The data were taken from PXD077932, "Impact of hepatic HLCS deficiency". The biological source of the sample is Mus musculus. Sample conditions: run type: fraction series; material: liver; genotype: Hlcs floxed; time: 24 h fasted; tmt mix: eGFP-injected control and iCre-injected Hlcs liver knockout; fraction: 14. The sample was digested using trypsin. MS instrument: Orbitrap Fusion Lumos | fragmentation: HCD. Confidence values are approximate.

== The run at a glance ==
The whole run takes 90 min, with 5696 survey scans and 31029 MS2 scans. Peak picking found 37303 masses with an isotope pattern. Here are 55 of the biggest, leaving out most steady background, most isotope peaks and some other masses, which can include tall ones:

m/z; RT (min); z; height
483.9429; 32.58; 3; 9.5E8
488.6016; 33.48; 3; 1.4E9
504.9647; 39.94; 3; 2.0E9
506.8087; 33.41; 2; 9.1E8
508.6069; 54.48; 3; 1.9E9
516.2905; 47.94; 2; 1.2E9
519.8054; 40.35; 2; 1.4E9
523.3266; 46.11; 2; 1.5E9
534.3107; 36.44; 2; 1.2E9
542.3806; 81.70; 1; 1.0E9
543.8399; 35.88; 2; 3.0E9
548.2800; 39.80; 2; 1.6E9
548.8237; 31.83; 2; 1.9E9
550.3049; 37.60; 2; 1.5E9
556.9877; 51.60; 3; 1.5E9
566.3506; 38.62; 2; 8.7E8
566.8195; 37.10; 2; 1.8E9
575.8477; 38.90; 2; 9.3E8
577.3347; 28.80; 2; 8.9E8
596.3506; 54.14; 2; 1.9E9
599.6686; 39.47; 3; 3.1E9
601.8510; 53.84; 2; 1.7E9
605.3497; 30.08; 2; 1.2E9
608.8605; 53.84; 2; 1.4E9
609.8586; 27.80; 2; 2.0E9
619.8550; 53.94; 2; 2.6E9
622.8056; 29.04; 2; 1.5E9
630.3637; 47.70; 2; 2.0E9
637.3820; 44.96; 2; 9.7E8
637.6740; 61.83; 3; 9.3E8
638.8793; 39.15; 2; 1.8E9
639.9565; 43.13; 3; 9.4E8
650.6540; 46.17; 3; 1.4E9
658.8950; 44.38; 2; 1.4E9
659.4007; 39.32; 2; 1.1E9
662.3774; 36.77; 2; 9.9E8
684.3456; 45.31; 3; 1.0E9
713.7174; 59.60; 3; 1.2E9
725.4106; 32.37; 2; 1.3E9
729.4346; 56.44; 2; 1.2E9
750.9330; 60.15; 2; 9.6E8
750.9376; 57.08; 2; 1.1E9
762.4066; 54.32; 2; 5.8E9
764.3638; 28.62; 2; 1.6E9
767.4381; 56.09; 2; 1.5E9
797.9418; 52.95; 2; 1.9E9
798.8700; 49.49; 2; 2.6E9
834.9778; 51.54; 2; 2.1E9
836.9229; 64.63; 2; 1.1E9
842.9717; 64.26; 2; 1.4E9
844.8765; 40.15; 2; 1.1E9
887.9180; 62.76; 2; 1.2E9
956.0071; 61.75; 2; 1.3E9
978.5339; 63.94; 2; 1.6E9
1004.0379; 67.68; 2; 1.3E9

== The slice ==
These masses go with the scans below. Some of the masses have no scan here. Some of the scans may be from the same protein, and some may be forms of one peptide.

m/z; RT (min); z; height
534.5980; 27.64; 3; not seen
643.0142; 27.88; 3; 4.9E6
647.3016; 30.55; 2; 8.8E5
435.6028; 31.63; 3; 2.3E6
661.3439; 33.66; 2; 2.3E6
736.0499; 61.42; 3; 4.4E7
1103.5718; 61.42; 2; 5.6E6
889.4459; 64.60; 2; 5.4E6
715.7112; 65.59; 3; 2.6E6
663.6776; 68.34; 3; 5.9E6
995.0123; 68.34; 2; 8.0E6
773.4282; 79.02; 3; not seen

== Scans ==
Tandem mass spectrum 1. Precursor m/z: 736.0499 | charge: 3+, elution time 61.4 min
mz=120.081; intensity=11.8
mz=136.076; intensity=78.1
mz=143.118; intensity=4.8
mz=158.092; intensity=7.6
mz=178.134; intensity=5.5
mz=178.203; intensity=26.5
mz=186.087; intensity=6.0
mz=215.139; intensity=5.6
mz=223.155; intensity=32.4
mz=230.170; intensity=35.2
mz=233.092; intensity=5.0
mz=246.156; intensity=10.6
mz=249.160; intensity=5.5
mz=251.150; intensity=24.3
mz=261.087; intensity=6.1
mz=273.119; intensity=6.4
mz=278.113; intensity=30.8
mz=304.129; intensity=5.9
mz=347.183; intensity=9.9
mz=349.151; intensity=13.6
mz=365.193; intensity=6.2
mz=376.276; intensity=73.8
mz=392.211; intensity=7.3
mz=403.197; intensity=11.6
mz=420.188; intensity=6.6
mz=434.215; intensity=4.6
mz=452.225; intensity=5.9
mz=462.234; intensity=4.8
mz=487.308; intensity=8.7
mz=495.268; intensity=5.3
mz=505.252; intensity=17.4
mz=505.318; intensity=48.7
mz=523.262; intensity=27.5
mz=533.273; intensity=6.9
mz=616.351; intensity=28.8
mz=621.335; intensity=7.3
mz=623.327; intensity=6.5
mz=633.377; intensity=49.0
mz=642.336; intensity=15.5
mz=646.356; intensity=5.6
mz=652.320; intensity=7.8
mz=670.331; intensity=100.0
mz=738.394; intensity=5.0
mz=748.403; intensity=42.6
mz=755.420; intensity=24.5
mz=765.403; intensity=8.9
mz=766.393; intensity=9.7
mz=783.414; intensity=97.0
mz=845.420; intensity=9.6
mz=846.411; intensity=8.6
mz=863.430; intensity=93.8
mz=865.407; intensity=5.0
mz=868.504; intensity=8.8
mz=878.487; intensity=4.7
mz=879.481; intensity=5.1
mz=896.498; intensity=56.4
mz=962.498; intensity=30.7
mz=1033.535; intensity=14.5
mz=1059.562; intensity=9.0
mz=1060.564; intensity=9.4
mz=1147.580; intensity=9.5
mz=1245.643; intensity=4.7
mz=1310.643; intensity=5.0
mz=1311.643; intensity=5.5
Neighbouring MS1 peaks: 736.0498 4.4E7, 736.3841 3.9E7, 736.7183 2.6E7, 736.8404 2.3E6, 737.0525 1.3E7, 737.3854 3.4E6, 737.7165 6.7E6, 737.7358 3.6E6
Labelled peaks: {"immonium F": 120.08, "immonium Y": 136.08, "int. NA-CO": 158.09, "int. NA": 186.09, "a2": 223.16, "intact tag": 230.17, "b2": 251.15, "int. NSA": 273.12, "int. YN": 278.11, "b3-H2O": 347.18, "int. YNA": 349.15, "b3": 365.19, "y1": 376.28, "b7++": 392.21, "int. NSAF": 420.19, "b4-H2O": 434.22, "b4": 452.23, "int. IYNA": 462.23, "y2-H2O": 487.31, "a5": 495.27, "b5-H2O": 505.25, "y2": 505.32, "b5": 523.26, "y3-NH3": 616.35, "y3": 633.38, "a6": 642.34, "b6-H2O": 652.32, "b6": 670.33, "y4": 748.40, "a7": 755.42, "b7-H2O": 765.40, "b7-NH3": 766.39, "b7": 783.41, "y5-H2O": 845.42, "y5-NH3": 846.41, "y5": 863.43, "a8": 868.50, "b8-H2O": 878.49, "b8": 896.50, "y6": 962.50, "y7": 1033.54, "b9": 1059.56, "b9 M+1": 1060.56, "y8": 1147.58, "y9": 1310.64, "y9 M+1": 1311.64}
Suggested sequence: HINSAFLIYNAVDDQEK(+229.16) [99%]
From: Acetyl-coenzyme A thioesterase (Acot12, Q9DBK0)

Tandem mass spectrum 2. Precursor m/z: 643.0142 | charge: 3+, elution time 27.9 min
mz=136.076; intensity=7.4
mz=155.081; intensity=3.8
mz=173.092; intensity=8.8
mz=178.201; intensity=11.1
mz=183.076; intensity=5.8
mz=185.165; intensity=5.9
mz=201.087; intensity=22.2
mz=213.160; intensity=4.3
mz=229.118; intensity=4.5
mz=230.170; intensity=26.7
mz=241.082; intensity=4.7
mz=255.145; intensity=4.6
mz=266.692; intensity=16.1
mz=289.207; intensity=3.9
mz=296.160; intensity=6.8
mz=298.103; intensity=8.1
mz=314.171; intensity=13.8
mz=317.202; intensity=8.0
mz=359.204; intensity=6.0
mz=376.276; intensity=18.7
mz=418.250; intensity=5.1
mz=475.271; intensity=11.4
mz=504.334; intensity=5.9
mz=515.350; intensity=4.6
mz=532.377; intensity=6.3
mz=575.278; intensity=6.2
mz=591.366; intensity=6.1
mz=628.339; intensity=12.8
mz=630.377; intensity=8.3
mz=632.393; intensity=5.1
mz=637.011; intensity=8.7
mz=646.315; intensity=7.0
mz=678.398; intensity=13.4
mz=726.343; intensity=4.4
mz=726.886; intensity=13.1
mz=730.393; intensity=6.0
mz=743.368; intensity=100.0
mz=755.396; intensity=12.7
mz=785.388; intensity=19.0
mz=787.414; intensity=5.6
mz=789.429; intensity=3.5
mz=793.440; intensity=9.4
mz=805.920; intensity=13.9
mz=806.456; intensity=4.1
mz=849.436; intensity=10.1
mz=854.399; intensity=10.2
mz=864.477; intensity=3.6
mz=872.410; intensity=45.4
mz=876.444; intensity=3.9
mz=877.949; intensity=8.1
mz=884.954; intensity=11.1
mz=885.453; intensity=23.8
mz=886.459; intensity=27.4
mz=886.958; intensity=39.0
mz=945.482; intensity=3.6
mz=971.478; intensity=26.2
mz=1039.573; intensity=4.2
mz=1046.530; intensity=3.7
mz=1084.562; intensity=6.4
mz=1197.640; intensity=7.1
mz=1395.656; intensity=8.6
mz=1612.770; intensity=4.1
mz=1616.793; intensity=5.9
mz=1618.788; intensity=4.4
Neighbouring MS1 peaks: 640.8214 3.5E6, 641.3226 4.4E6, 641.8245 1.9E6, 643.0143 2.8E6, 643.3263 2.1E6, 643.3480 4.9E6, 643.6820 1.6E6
Labelled peaks: {"immonium Y": 136.08, "intact tag": 230.17, "y2++": 266.69, "a1": 289.21, "b1": 317.20, "y1": 376.28, "b2": 418.25, "b3": 475.27, "y2-NH3": 515.35, "y2": 532.38, "y3-NH3": 630.38, "p-H2O+++": 637.01, "y12++": 726.89, "b6": 730.39, "y13++": 755.40, "b7": 787.41, "y4-NH3": 793.44, "y14++": 805.92, "y5-NH3": 864.48, "b9": 945.48, "y7": 1039.57, "b10": 1046.53, "y9": 1197.64, "b13": 1395.66}
Suggested sequence: (+229.16)-STGPGTGTGTAYDRK(+229.16) [99%]
From: Claudin-3 (Cldn3, Q9Z0G9)

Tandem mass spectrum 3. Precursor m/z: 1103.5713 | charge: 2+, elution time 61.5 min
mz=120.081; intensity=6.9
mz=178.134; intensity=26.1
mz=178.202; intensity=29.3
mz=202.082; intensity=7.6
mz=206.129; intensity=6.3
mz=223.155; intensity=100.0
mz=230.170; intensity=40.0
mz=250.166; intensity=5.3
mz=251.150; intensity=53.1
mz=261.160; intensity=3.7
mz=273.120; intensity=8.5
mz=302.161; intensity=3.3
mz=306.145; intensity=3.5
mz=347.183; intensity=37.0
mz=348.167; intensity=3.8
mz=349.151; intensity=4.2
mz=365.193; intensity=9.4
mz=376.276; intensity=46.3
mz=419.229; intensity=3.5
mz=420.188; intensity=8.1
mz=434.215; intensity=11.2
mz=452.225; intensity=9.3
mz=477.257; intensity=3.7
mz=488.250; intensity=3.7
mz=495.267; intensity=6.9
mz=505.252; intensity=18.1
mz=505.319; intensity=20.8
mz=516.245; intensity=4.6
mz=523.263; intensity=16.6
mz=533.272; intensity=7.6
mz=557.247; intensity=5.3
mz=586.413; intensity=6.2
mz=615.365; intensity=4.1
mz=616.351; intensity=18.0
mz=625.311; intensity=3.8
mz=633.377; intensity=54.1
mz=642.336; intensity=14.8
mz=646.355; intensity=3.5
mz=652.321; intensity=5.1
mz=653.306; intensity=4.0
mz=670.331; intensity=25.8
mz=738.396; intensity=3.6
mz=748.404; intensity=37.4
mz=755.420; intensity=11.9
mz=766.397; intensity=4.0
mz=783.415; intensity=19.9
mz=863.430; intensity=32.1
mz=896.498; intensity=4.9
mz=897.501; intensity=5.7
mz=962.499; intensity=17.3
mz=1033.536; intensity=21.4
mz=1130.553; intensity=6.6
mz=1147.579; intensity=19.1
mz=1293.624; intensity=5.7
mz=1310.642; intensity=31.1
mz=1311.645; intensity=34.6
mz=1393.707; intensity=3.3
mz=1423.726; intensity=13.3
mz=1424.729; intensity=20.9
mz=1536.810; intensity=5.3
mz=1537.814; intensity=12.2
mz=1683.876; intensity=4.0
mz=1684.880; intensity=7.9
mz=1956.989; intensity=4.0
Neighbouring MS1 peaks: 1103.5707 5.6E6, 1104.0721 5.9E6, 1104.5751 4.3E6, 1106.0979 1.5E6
Same neutral mass as scan 1, in a different charge state and at about the same time. Recurring here: scan 1's y2, y3, y4, y5, y6, y7, y8 and y9.
Labelled peaks: {"immonium F": 120.08, "int. NS": 202.08, "a2": 223.16, "intact tag": 230.17, "b2": 251.15, "int. FL": 261.16, "int. NSA": 273.12, "int. SAF": 306.15, "b3-H2O": 347.18, "b3-NH3": 348.17, "int. YNA": 349.15, "b3": 365.19, "y1": 376.28, "int. SAFL": 419.23, "int. NSAF": 420.19, "b4-H2O": 434.22, "b4": 452.23, "a5": 495.27, "b5-H2O": 505.25, "y2": 505.32, "b5": 523.26, "y3-H2O": 615.37, "y3-NH3": 616.35, "y3": 633.38, "a6": 642.34, "b6-H2O": 652.32, "b6-NH3": 653.31, "b6": 670.33, "y4": 748.40, "a7": 755.42, "b7": 783.42, "y5": 863.43, "b8": 896.50, "y6": 962.50, "y7": 1033.54, "y8-NH3": 1130.55, "y8": 1147.58, "y9-NH3": 1293.62, "y9": 1310.64, "y9 M+1": 1311.65, "y10": 1423.73, "y10 M+1": 1424.73, "y11": 1536.81, "y12": 1683.88, "y12 M+1": 1684.88}
Suggested sequence: HINSAFLIYNAVDDQEK(+229.16) [99%]
From: Acetyl-coenzyme A thioesterase (Acot12, Q9DBK0)

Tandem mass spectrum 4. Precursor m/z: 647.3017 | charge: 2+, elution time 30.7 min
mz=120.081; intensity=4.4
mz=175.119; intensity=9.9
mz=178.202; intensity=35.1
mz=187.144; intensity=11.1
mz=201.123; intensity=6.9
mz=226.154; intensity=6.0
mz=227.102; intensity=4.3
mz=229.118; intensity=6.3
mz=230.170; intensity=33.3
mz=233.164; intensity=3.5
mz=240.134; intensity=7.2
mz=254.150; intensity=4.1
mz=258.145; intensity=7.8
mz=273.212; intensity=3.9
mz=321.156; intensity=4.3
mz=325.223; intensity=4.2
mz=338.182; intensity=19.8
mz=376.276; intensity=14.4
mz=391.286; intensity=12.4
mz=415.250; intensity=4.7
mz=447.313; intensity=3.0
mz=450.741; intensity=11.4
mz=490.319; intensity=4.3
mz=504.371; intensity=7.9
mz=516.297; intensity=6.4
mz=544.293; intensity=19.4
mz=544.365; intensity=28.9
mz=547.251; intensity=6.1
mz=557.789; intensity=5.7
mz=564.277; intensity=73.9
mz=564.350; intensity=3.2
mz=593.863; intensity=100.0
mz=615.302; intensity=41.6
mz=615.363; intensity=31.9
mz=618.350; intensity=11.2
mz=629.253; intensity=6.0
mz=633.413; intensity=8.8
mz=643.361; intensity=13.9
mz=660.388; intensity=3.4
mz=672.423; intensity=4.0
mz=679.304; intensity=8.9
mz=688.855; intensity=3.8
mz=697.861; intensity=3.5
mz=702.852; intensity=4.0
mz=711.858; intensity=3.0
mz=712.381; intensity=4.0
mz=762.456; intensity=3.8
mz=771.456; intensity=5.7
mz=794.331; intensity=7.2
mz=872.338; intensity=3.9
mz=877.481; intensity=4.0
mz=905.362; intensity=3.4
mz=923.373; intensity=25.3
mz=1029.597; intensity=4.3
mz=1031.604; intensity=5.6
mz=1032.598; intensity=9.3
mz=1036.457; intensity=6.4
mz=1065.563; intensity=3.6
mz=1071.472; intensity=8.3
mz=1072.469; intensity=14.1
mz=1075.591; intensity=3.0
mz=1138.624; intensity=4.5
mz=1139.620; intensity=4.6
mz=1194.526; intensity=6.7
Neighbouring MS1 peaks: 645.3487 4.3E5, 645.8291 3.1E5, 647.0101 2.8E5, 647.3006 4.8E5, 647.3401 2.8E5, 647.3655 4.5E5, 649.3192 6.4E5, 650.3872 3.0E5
Labelled peaks: {"y1": 175.12, "b3-H2O": 240.13, "b3": 258.15, "y2-NH3": 321.16, "y2": 338.18, "y4-NH3": 547.25, "y4": 564.28, "b6": 615.30, "y5": 679.30, "y6": 794.33, "y7-H2O": 905.36, "y7": 923.37, "y8": 1036.46, "y10": 1194.53}
Suggested sequence: VGTIEDDPEYR [99%]
From: UPF3 regulator of nonsense transcripts homolog B (yeast) (Upf3b, Q3ULL6)

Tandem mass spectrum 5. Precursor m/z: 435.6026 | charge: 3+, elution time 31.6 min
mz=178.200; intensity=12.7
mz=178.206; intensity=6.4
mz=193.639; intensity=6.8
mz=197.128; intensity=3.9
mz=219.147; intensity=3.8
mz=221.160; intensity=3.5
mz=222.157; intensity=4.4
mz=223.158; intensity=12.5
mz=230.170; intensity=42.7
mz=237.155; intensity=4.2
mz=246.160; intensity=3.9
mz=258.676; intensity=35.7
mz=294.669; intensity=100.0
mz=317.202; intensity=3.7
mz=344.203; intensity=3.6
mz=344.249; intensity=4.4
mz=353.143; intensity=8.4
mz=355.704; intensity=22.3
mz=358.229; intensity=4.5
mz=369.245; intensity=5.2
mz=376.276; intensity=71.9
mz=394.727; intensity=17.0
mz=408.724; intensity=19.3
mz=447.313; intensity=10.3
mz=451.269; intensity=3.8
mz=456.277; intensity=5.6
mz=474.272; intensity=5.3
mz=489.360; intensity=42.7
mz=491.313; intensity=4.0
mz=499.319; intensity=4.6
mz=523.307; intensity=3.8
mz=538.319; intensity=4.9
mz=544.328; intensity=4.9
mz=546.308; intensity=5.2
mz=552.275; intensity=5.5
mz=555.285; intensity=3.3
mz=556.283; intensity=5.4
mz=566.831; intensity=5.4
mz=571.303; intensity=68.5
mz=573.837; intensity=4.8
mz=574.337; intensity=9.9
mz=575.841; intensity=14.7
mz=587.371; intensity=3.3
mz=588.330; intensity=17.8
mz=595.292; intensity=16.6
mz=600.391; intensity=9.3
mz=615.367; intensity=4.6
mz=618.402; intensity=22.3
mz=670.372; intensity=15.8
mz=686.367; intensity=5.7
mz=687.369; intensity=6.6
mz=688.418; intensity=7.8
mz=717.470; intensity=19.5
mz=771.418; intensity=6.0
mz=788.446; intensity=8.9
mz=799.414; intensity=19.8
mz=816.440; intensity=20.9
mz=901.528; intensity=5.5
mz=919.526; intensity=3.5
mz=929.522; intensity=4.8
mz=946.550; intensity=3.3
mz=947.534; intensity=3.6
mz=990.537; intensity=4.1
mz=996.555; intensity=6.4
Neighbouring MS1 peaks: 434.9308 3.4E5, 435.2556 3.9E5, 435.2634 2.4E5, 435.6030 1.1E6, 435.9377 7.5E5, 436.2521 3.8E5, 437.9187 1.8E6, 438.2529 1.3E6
Labelled peaks: {"b1++": 193.64, "intact tag": 230.17, "b2++": 237.16, "b3++": 294.67, "b4++": 344.20, "y1": 376.28, "b5++": 408.72, "b2-NH3": 456.28, "y2": 489.36, "b3-NH3": 571.30, "b3": 588.33, "y3-H2O": 600.39, "y3": 618.40, "b4-NH3": 670.37, "y4": 717.47, "a5": 788.45, "b5-NH3": 799.41, "b5": 816.44, "a6": 901.53, "y6": 919.53, "b6": 929.52}
Suggested sequence: (+229.16)-RSDVELK(+229.16) [99%]
From: UPF3 regulator of nonsense transcripts homolog B (yeast) (Upf3b, Q3ULL6)

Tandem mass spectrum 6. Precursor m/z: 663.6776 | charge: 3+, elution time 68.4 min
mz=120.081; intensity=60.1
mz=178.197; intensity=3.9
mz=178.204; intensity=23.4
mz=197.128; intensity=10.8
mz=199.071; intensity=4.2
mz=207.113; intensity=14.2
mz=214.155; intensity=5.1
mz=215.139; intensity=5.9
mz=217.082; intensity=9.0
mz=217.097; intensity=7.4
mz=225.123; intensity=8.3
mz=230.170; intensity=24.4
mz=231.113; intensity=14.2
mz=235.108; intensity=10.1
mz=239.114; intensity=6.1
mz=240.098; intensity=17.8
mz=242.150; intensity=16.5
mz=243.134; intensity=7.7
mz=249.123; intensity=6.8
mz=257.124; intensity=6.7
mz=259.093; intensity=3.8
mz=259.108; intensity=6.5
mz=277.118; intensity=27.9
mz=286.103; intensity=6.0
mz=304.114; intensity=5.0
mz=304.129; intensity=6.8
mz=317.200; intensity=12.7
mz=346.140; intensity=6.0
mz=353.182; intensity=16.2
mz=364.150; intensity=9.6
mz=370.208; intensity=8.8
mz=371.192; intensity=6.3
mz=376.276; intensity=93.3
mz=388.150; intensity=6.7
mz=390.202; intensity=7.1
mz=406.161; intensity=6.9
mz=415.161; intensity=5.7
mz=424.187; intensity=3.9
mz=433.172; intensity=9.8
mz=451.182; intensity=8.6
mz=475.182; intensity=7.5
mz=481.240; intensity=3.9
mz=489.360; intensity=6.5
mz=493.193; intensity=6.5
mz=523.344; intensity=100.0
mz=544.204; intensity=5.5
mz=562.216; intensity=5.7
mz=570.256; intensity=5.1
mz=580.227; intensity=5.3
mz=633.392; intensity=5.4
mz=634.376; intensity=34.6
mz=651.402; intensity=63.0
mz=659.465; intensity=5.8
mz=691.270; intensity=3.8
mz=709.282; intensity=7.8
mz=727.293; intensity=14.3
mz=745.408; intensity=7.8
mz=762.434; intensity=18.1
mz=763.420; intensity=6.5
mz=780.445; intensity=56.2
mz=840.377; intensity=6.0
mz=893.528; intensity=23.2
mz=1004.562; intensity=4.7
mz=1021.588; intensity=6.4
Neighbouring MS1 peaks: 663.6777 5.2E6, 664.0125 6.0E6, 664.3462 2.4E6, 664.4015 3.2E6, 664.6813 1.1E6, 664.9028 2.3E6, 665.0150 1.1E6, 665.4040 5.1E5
Labelled peaks: {"immonium F": 120.08, "int. SE-H2O": 199.07, "a2": 207.11, "int. LQ-CO": 214.16, "int. EL-CO": 215.14, "int. SE": 217.08, "b2-H2O": 217.10, "int. EL-H2O": 225.12, "intact tag": 230.17, "b2": 235.11, "int. LQ": 242.15, "int. EL": 243.13, "int. EF-CO": 249.12, "int. QQ": 257.12, "int. EF-H2O": 259.11, "int. EF": 277.12, "int. SSE-H2O": 286.10, "int. SSE": 304.11, "b3-H2O": 304.13, "int. SEF-H2O": 346.14, "int. ELQ-H2O": 353.18, "int. SEF": 364.15, "int. LQQ": 370.21, "int. ELQ": 371.19, "y1": 376.28, "int. EFE-H2O": 388.15, "int. FEL": 390.20, "int. EFE": 406.16, "b4-H2O": 433.17, "b4": 451.18, "int. SEFE": 493.19, "y2": 523.34, "y3-H2O": 633.39, "y3-NH3": 634.38, "y3": 651.40, "b6-H2O": 709.28, "b6": 727.29, "y4-H2O": 762.43, "y4-NH3": 763.42, "y4": 780.45, "b7": 840.38, "y5": 893.53, "y6-NH3": 1004.56, "y6": 1021.59}
Suggested sequence: FSSEFELQQLEQFK(+229.16) [98%]
From: Aminopeptidase N (Anpep, P97449)

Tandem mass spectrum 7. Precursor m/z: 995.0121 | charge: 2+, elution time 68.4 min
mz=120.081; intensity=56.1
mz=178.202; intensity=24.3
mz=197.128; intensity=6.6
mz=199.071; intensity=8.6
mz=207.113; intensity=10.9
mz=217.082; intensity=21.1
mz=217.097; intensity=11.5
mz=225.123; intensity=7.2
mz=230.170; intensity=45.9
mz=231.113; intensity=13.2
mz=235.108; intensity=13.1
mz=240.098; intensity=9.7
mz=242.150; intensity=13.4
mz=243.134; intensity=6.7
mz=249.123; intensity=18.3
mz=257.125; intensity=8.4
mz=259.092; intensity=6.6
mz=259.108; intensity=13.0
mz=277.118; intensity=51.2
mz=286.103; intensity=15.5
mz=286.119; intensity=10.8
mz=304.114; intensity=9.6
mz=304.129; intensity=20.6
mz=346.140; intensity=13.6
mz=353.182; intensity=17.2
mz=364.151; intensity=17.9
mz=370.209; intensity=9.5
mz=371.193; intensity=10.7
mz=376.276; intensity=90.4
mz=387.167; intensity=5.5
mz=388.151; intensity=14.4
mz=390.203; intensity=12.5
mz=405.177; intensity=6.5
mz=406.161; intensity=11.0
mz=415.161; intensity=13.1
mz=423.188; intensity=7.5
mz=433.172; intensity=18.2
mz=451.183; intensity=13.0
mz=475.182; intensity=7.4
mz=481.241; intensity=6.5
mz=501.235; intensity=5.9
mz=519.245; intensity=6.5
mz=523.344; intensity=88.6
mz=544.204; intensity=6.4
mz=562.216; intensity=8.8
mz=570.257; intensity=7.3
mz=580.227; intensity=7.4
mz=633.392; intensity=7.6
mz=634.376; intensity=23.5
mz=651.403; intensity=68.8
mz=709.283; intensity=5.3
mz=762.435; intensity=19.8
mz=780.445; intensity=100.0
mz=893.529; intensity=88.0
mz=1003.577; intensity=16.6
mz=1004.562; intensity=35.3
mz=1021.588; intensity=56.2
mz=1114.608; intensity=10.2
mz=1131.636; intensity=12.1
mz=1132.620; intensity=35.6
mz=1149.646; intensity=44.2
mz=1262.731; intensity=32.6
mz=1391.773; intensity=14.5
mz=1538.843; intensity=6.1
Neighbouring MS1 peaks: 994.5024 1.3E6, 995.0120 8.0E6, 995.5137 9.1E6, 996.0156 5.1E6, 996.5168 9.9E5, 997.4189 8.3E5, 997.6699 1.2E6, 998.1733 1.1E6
The same neutral mass as scan 6, in a different charge state and at about the same time. Shared peaks include scan 6's b2, b4, y1, y2, y3, y4, y5 and y6.
Labelled peaks: {"immonium F": 120.08, "int. SE-H2O": 199.07, "a2": 207.11, "int. SE": 217.08, "b2-H2O": 217.10, "int. EL-H2O": 225.12, "intact tag": 230.17, "b2": 235.11, "int. LQ": 242.15, "int. EL": 243.13, "int. EF-CO": 249.12, "int. QQ": 257.13, "int. EF-H2O": 259.11, "int. EF": 277.12, "int. SSE-H2O": 286.10, "int. SSE": 304.11, "b3-H2O": 304.13, "int. SEF-H2O": 346.14, "int. ELQ-H2O": 353.18, "int. SEF": 364.15, "int. LQQ": 370.21, "int. ELQ": 371.19, "y1": 376.28, "int. EQF-H2O": 387.17, "int. EFE-H2O": 388.15, "int. FEL": 390.20, "int. EQF": 405.18, "int. EFE": 406.16, "a4": 423.19, "b4-H2O": 433.17, "b4": 451.18, "int. EFEL": 519.25, "y2": 523.34, "y3-H2O": 633.39, "y3-NH3": 634.38, "y3": 651.40, "b6-H2O": 709.28, "y4-H2O": 762.44, "y4": 780.45, "y5": 893.53, "y6-H2O": 1003.58, "y6-NH3": 1004.56, "y6": 1021.59, "y7-H2O": 1131.64, "y7-NH3": 1132.62, "y7": 1149.65, "y8": 1262.73, "y9": 1391.77, "y10": 1538.84}
Suggested sequence: FSSEFELQQLEQFK(+229.16) [99%]
From: Aminopeptidase N (Anpep, P97449)

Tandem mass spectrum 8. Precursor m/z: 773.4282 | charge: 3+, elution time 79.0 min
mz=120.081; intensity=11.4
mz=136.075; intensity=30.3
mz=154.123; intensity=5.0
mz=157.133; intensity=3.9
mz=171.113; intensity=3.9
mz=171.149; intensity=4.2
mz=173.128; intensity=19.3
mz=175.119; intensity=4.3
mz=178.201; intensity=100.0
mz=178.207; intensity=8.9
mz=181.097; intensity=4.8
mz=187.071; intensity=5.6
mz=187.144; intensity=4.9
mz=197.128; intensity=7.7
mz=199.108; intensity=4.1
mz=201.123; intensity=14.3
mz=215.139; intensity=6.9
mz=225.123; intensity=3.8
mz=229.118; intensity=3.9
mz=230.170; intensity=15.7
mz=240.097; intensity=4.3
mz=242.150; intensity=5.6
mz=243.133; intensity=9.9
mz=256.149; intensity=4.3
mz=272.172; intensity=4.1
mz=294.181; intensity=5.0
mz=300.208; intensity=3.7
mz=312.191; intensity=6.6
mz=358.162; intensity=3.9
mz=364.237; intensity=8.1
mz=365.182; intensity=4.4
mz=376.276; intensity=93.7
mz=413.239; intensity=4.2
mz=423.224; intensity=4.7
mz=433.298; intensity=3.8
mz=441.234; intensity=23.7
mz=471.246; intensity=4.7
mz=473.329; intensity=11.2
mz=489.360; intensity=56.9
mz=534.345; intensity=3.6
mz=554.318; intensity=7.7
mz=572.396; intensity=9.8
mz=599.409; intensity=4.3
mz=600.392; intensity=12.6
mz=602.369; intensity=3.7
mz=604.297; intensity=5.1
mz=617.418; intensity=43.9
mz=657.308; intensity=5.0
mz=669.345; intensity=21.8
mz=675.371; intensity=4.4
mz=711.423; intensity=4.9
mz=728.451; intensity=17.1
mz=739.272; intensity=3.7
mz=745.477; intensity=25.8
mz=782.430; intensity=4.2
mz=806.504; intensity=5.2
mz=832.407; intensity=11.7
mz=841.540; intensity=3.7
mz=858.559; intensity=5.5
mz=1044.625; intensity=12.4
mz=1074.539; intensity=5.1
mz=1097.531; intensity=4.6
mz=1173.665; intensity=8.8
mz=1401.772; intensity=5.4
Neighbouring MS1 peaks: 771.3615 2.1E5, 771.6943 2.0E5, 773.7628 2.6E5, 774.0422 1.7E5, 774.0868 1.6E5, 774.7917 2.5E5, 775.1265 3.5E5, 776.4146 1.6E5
Labelled peaks: {"immonium Y": 136.08, "int. PT-CO": 171.11, "a2": 173.13, "int. PT-H2O": 181.10, "int. EG": 187.07, "int. TL-CO": 187.14, "int. TL-H2O": 197.13, "int. PT": 199.11, "b2": 201.12, "int. TL": 215.14, "int. LE-H2O": 225.12, "int. ID": 229.12, "intact tag": 230.17, "int. LQ": 242.15, "int. LE": 243.13, "int. PTL-H2O": 294.18, "int. PTL": 312.19, "int. EID": 358.16, "y1": 376.28, "int. PTLE": 441.23, "int. LEID": 471.25, "y2": 489.36, "int. PTLEI": 554.32, "y3-H2O": 599.41, "y3-NH3": 600.39, "y3": 617.42, "int. PTLEID": 669.35, "b6": 675.37, "y4-NH3": 728.45, "y4": 745.48, "y5-NH3": 841.54, "y5": 858.56, "y7": 1044.63, "y8": 1173.67, "y10": 1401.77}
Suggested sequence: SIYPTLEIDIEGELQQLK(+229.16) [99%]
From: Adenylosuccinate synthetase isozyme 2 (Adss2, P46664)

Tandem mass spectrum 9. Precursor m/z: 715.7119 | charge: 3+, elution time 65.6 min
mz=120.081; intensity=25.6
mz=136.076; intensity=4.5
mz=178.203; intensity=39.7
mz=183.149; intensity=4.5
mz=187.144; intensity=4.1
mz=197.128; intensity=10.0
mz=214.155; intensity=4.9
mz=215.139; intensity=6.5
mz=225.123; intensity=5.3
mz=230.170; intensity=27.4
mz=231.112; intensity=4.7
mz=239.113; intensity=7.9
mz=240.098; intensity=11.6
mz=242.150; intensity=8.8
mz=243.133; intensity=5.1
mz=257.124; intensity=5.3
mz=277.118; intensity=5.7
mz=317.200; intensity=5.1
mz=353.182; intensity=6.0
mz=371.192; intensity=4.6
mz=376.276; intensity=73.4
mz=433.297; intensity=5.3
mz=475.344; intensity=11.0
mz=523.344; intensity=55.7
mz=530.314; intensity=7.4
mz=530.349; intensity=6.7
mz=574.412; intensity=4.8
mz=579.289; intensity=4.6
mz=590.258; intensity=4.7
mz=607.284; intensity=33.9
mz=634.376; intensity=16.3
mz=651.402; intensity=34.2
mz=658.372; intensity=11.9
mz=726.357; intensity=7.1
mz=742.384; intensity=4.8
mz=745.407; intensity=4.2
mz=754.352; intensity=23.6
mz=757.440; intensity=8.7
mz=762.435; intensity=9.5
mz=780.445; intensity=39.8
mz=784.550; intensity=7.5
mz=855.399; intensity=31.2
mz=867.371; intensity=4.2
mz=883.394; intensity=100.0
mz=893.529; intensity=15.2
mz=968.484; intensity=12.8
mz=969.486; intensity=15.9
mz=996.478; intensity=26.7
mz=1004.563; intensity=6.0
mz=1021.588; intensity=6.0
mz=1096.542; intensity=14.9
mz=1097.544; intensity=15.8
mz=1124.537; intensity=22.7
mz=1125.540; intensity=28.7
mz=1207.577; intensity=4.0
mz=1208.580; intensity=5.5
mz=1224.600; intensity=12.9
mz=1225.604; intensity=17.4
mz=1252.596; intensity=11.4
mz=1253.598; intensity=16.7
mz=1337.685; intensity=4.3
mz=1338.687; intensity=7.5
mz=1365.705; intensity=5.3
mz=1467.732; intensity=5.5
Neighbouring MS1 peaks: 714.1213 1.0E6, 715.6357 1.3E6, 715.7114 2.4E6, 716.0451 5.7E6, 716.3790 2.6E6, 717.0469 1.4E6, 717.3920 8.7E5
Against scan 6, the neutral mass is about 156.10 Da heavier. Shared peaks include that scan's y1, y2, y3, y4, y5 and y6. Moved by the same mass: scan 6's b4 to 607.28 (b5 here), b6 to 883.39 (b7 here), b7 to 996.48 (b8 here).
Labelled peaks: {"immonium F": 120.08, "int. LQ-CO": 214.16, "int. EL-CO": 215.14, "int. EL-H2O": 225.12, "intact tag": 230.17, "b4-NH3++": 231.11, "int. LQ": 242.15, "int. EL": 243.13, "int. QQ": 257.12, "int. EF": 277.12, "int. ELQ-H2O": 353.18, "int. ELQ": 371.19, "y1": 376.28, "y2": 523.34, "a5": 579.29, "b5-NH3": 590.26, "b5": 607.28, "y3-NH3": 634.38, "y3": 651.40, "a6": 726.36, "b6": 754.35, "y4-H2O": 762.44, "y4": 780.45, "a7": 855.40, "b7": 883.39, "y5": 893.53, "a8": 968.48, "b8": 996.48, "y6-NH3": 1004.56, "y6": 1021.59, "a9": 1096.54, "a9 M+1": 1097.54, "b9": 1124.54, "b9 M+1": 1125.54, "a10": 1224.60, "a10 M+1": 1225.60, "b10": 1252.60, "b10 M+1": 1253.60}
Suggested sequence: RFSSEFELQQLEQFK(+229.16) [99%]
From: Aminopeptidase N (Anpep, P97449)

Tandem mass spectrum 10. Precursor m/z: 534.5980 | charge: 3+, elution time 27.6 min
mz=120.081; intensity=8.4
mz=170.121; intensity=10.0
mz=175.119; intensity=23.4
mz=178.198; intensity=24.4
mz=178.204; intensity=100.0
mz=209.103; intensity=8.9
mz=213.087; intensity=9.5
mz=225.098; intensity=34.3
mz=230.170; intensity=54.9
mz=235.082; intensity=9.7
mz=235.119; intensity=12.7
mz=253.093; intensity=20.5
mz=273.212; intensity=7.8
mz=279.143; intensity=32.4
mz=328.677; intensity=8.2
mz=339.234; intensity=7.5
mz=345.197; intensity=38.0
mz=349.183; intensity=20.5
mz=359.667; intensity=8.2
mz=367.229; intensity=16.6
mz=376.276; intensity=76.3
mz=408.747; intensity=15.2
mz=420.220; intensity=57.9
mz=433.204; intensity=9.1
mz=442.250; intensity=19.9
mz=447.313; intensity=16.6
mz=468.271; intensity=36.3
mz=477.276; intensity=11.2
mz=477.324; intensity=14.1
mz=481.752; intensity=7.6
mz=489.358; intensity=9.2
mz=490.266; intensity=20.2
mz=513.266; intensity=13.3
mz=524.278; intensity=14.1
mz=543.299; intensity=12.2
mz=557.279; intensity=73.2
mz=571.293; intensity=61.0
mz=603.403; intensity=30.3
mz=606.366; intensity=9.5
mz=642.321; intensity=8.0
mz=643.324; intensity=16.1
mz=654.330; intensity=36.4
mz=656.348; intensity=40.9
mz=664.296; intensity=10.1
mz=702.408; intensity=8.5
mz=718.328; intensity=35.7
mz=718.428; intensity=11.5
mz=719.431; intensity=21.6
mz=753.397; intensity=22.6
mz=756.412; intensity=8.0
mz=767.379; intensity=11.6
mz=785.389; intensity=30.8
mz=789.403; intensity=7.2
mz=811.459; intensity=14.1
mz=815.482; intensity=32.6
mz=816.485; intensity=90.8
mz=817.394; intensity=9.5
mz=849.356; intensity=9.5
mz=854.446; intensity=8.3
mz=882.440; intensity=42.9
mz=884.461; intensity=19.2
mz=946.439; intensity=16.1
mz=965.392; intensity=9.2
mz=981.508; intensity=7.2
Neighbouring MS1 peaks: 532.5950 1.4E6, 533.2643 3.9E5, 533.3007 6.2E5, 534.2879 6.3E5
Labelled peaks: {"y1": 175.12, "intact tag": 230.17, "y5++": 279.14, "y6++": 328.68, "b1": 345.20, "y3": 349.18, "y4": 420.22, "b2": 442.25, "p-CH4SO+++": 513.27, "a3": 543.30, "y5": 557.28, "b3": 571.29, "b4-CH4SO": 654.33, "y6": 656.35, "b4": 718.33, "b5-CH4SO": 753.40, "y7-H2O": 767.38, "y7": 785.39, "a5": 789.40, "b5": 817.39, "b6-CH4SO": 882.44, "y8": 884.46, "b6": 946.44, "b7-CH4SO": 981.51}
Suggested sequence: (+229.16)-DPEM(+15.99)VEVHASSR [99%]
From: A-kinase anchor protein 13 (Akap13, E9Q394)

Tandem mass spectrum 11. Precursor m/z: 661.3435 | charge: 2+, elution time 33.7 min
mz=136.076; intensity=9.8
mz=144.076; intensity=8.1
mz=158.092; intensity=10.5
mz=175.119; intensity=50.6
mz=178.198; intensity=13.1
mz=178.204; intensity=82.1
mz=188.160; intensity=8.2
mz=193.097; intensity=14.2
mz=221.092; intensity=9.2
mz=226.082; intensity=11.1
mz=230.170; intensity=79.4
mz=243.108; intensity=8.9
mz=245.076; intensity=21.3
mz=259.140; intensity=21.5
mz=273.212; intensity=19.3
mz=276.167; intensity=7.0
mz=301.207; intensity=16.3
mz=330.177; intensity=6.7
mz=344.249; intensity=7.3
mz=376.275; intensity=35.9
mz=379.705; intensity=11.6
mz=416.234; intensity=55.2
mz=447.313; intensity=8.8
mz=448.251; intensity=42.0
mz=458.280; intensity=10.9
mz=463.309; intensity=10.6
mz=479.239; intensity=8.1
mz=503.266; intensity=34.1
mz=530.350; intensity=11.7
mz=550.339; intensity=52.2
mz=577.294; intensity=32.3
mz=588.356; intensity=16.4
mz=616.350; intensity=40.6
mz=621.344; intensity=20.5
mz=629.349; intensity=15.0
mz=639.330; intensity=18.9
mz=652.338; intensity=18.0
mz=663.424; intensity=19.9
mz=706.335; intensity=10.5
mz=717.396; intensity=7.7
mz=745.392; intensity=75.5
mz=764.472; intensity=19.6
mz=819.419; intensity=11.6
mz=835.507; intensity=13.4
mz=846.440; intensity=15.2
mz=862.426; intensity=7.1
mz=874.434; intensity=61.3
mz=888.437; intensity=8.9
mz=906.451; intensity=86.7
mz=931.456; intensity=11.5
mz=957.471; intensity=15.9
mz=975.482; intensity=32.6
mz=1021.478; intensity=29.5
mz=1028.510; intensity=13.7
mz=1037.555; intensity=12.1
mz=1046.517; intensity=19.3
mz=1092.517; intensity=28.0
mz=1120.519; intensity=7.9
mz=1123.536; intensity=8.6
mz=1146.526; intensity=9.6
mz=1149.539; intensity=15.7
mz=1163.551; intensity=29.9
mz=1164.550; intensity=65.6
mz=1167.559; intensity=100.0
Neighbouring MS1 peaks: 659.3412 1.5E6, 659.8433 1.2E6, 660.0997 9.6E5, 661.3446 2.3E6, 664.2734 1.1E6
Labelled peaks: {"y1-NH3": 158.09, "y1": 175.12, "intact tag": 230.17, "y2-NH3": 259.14, "a1": 273.21, "y2": 276.17, "b1": 301.21, "y3-NH3": 330.18, "b2": 416.23, "y4": 448.25, "b3": 503.27, "y5": 577.29, "a4": 588.36, "b4": 616.35, "p-H2O++": 652.34, "y6": 706.34, "a5": 717.40, "b5": 745.39, "y7": 819.42, "a6": 846.44, "b6": 874.43, "y8-H2O": 888.44, "y8": 906.45, "b7-H2O": 957.47, "b7": 975.48, "y9": 1021.48, "b8-H2O": 1028.51, "b8": 1046.52}
Suggested sequence: (+229.16)-ADSIEETATR [99%]
From: A-kinase anchor protein 13 (Akap13, E9Q394)

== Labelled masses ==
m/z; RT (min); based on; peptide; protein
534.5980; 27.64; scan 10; (+229.16)-DPEM(+15.99)VEVHASSR; Akap13
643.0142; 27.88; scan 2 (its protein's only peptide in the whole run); (+229.16)-STGPGTGTGTAYDRK(+229.16); Cldn3 (rests on one peptide)
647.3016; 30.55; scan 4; VGTIEDDPEYR; Upf3b
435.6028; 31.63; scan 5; (+229.16)-RSDVELK(+229.16); Upf3b
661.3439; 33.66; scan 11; (+229.16)-ADSIEETATR; Akap13
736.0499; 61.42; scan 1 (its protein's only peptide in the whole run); HINSAFLIYNAVDDQEK(+229.16); Acot12 (rests on one peptide)
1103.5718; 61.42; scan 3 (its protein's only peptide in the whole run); HINSAFLIYNAVDDQEK(+229.16); Acot12 (rests on one peptide)
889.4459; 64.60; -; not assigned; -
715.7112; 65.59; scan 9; RFSSEFELQQLEQFK(+229.16); Anpep
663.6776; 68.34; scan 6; FSSEFELQQLEQFK(+229.16); Anpep
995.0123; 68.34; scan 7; FSSEFELQQLEQFK(+229.16); Anpep
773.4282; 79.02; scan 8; SIYPTLEIDIEGELQQLK(+229.16); Adss2

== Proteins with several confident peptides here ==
- Scans 4 and 5: 2 peptides of UPF3 regulator of nonsense transcripts homolog B (yeast) (Upf3b, Q3ULL6). These scans cover residues 151-161 and 311-317 of its 472 residues.
- Scans 6, 7 and 9: 2 peptides of Aminopeptidase N (Anpep, P97449). These scans cover residues 907-921 of its 966 residues.
- Scans 10 and 11: 2 peptides of A-kinase anchor protein 13 (Akap13, E9Q394). These scans cover residues 1216-1225 and 2270-2281 of its 2776 residues.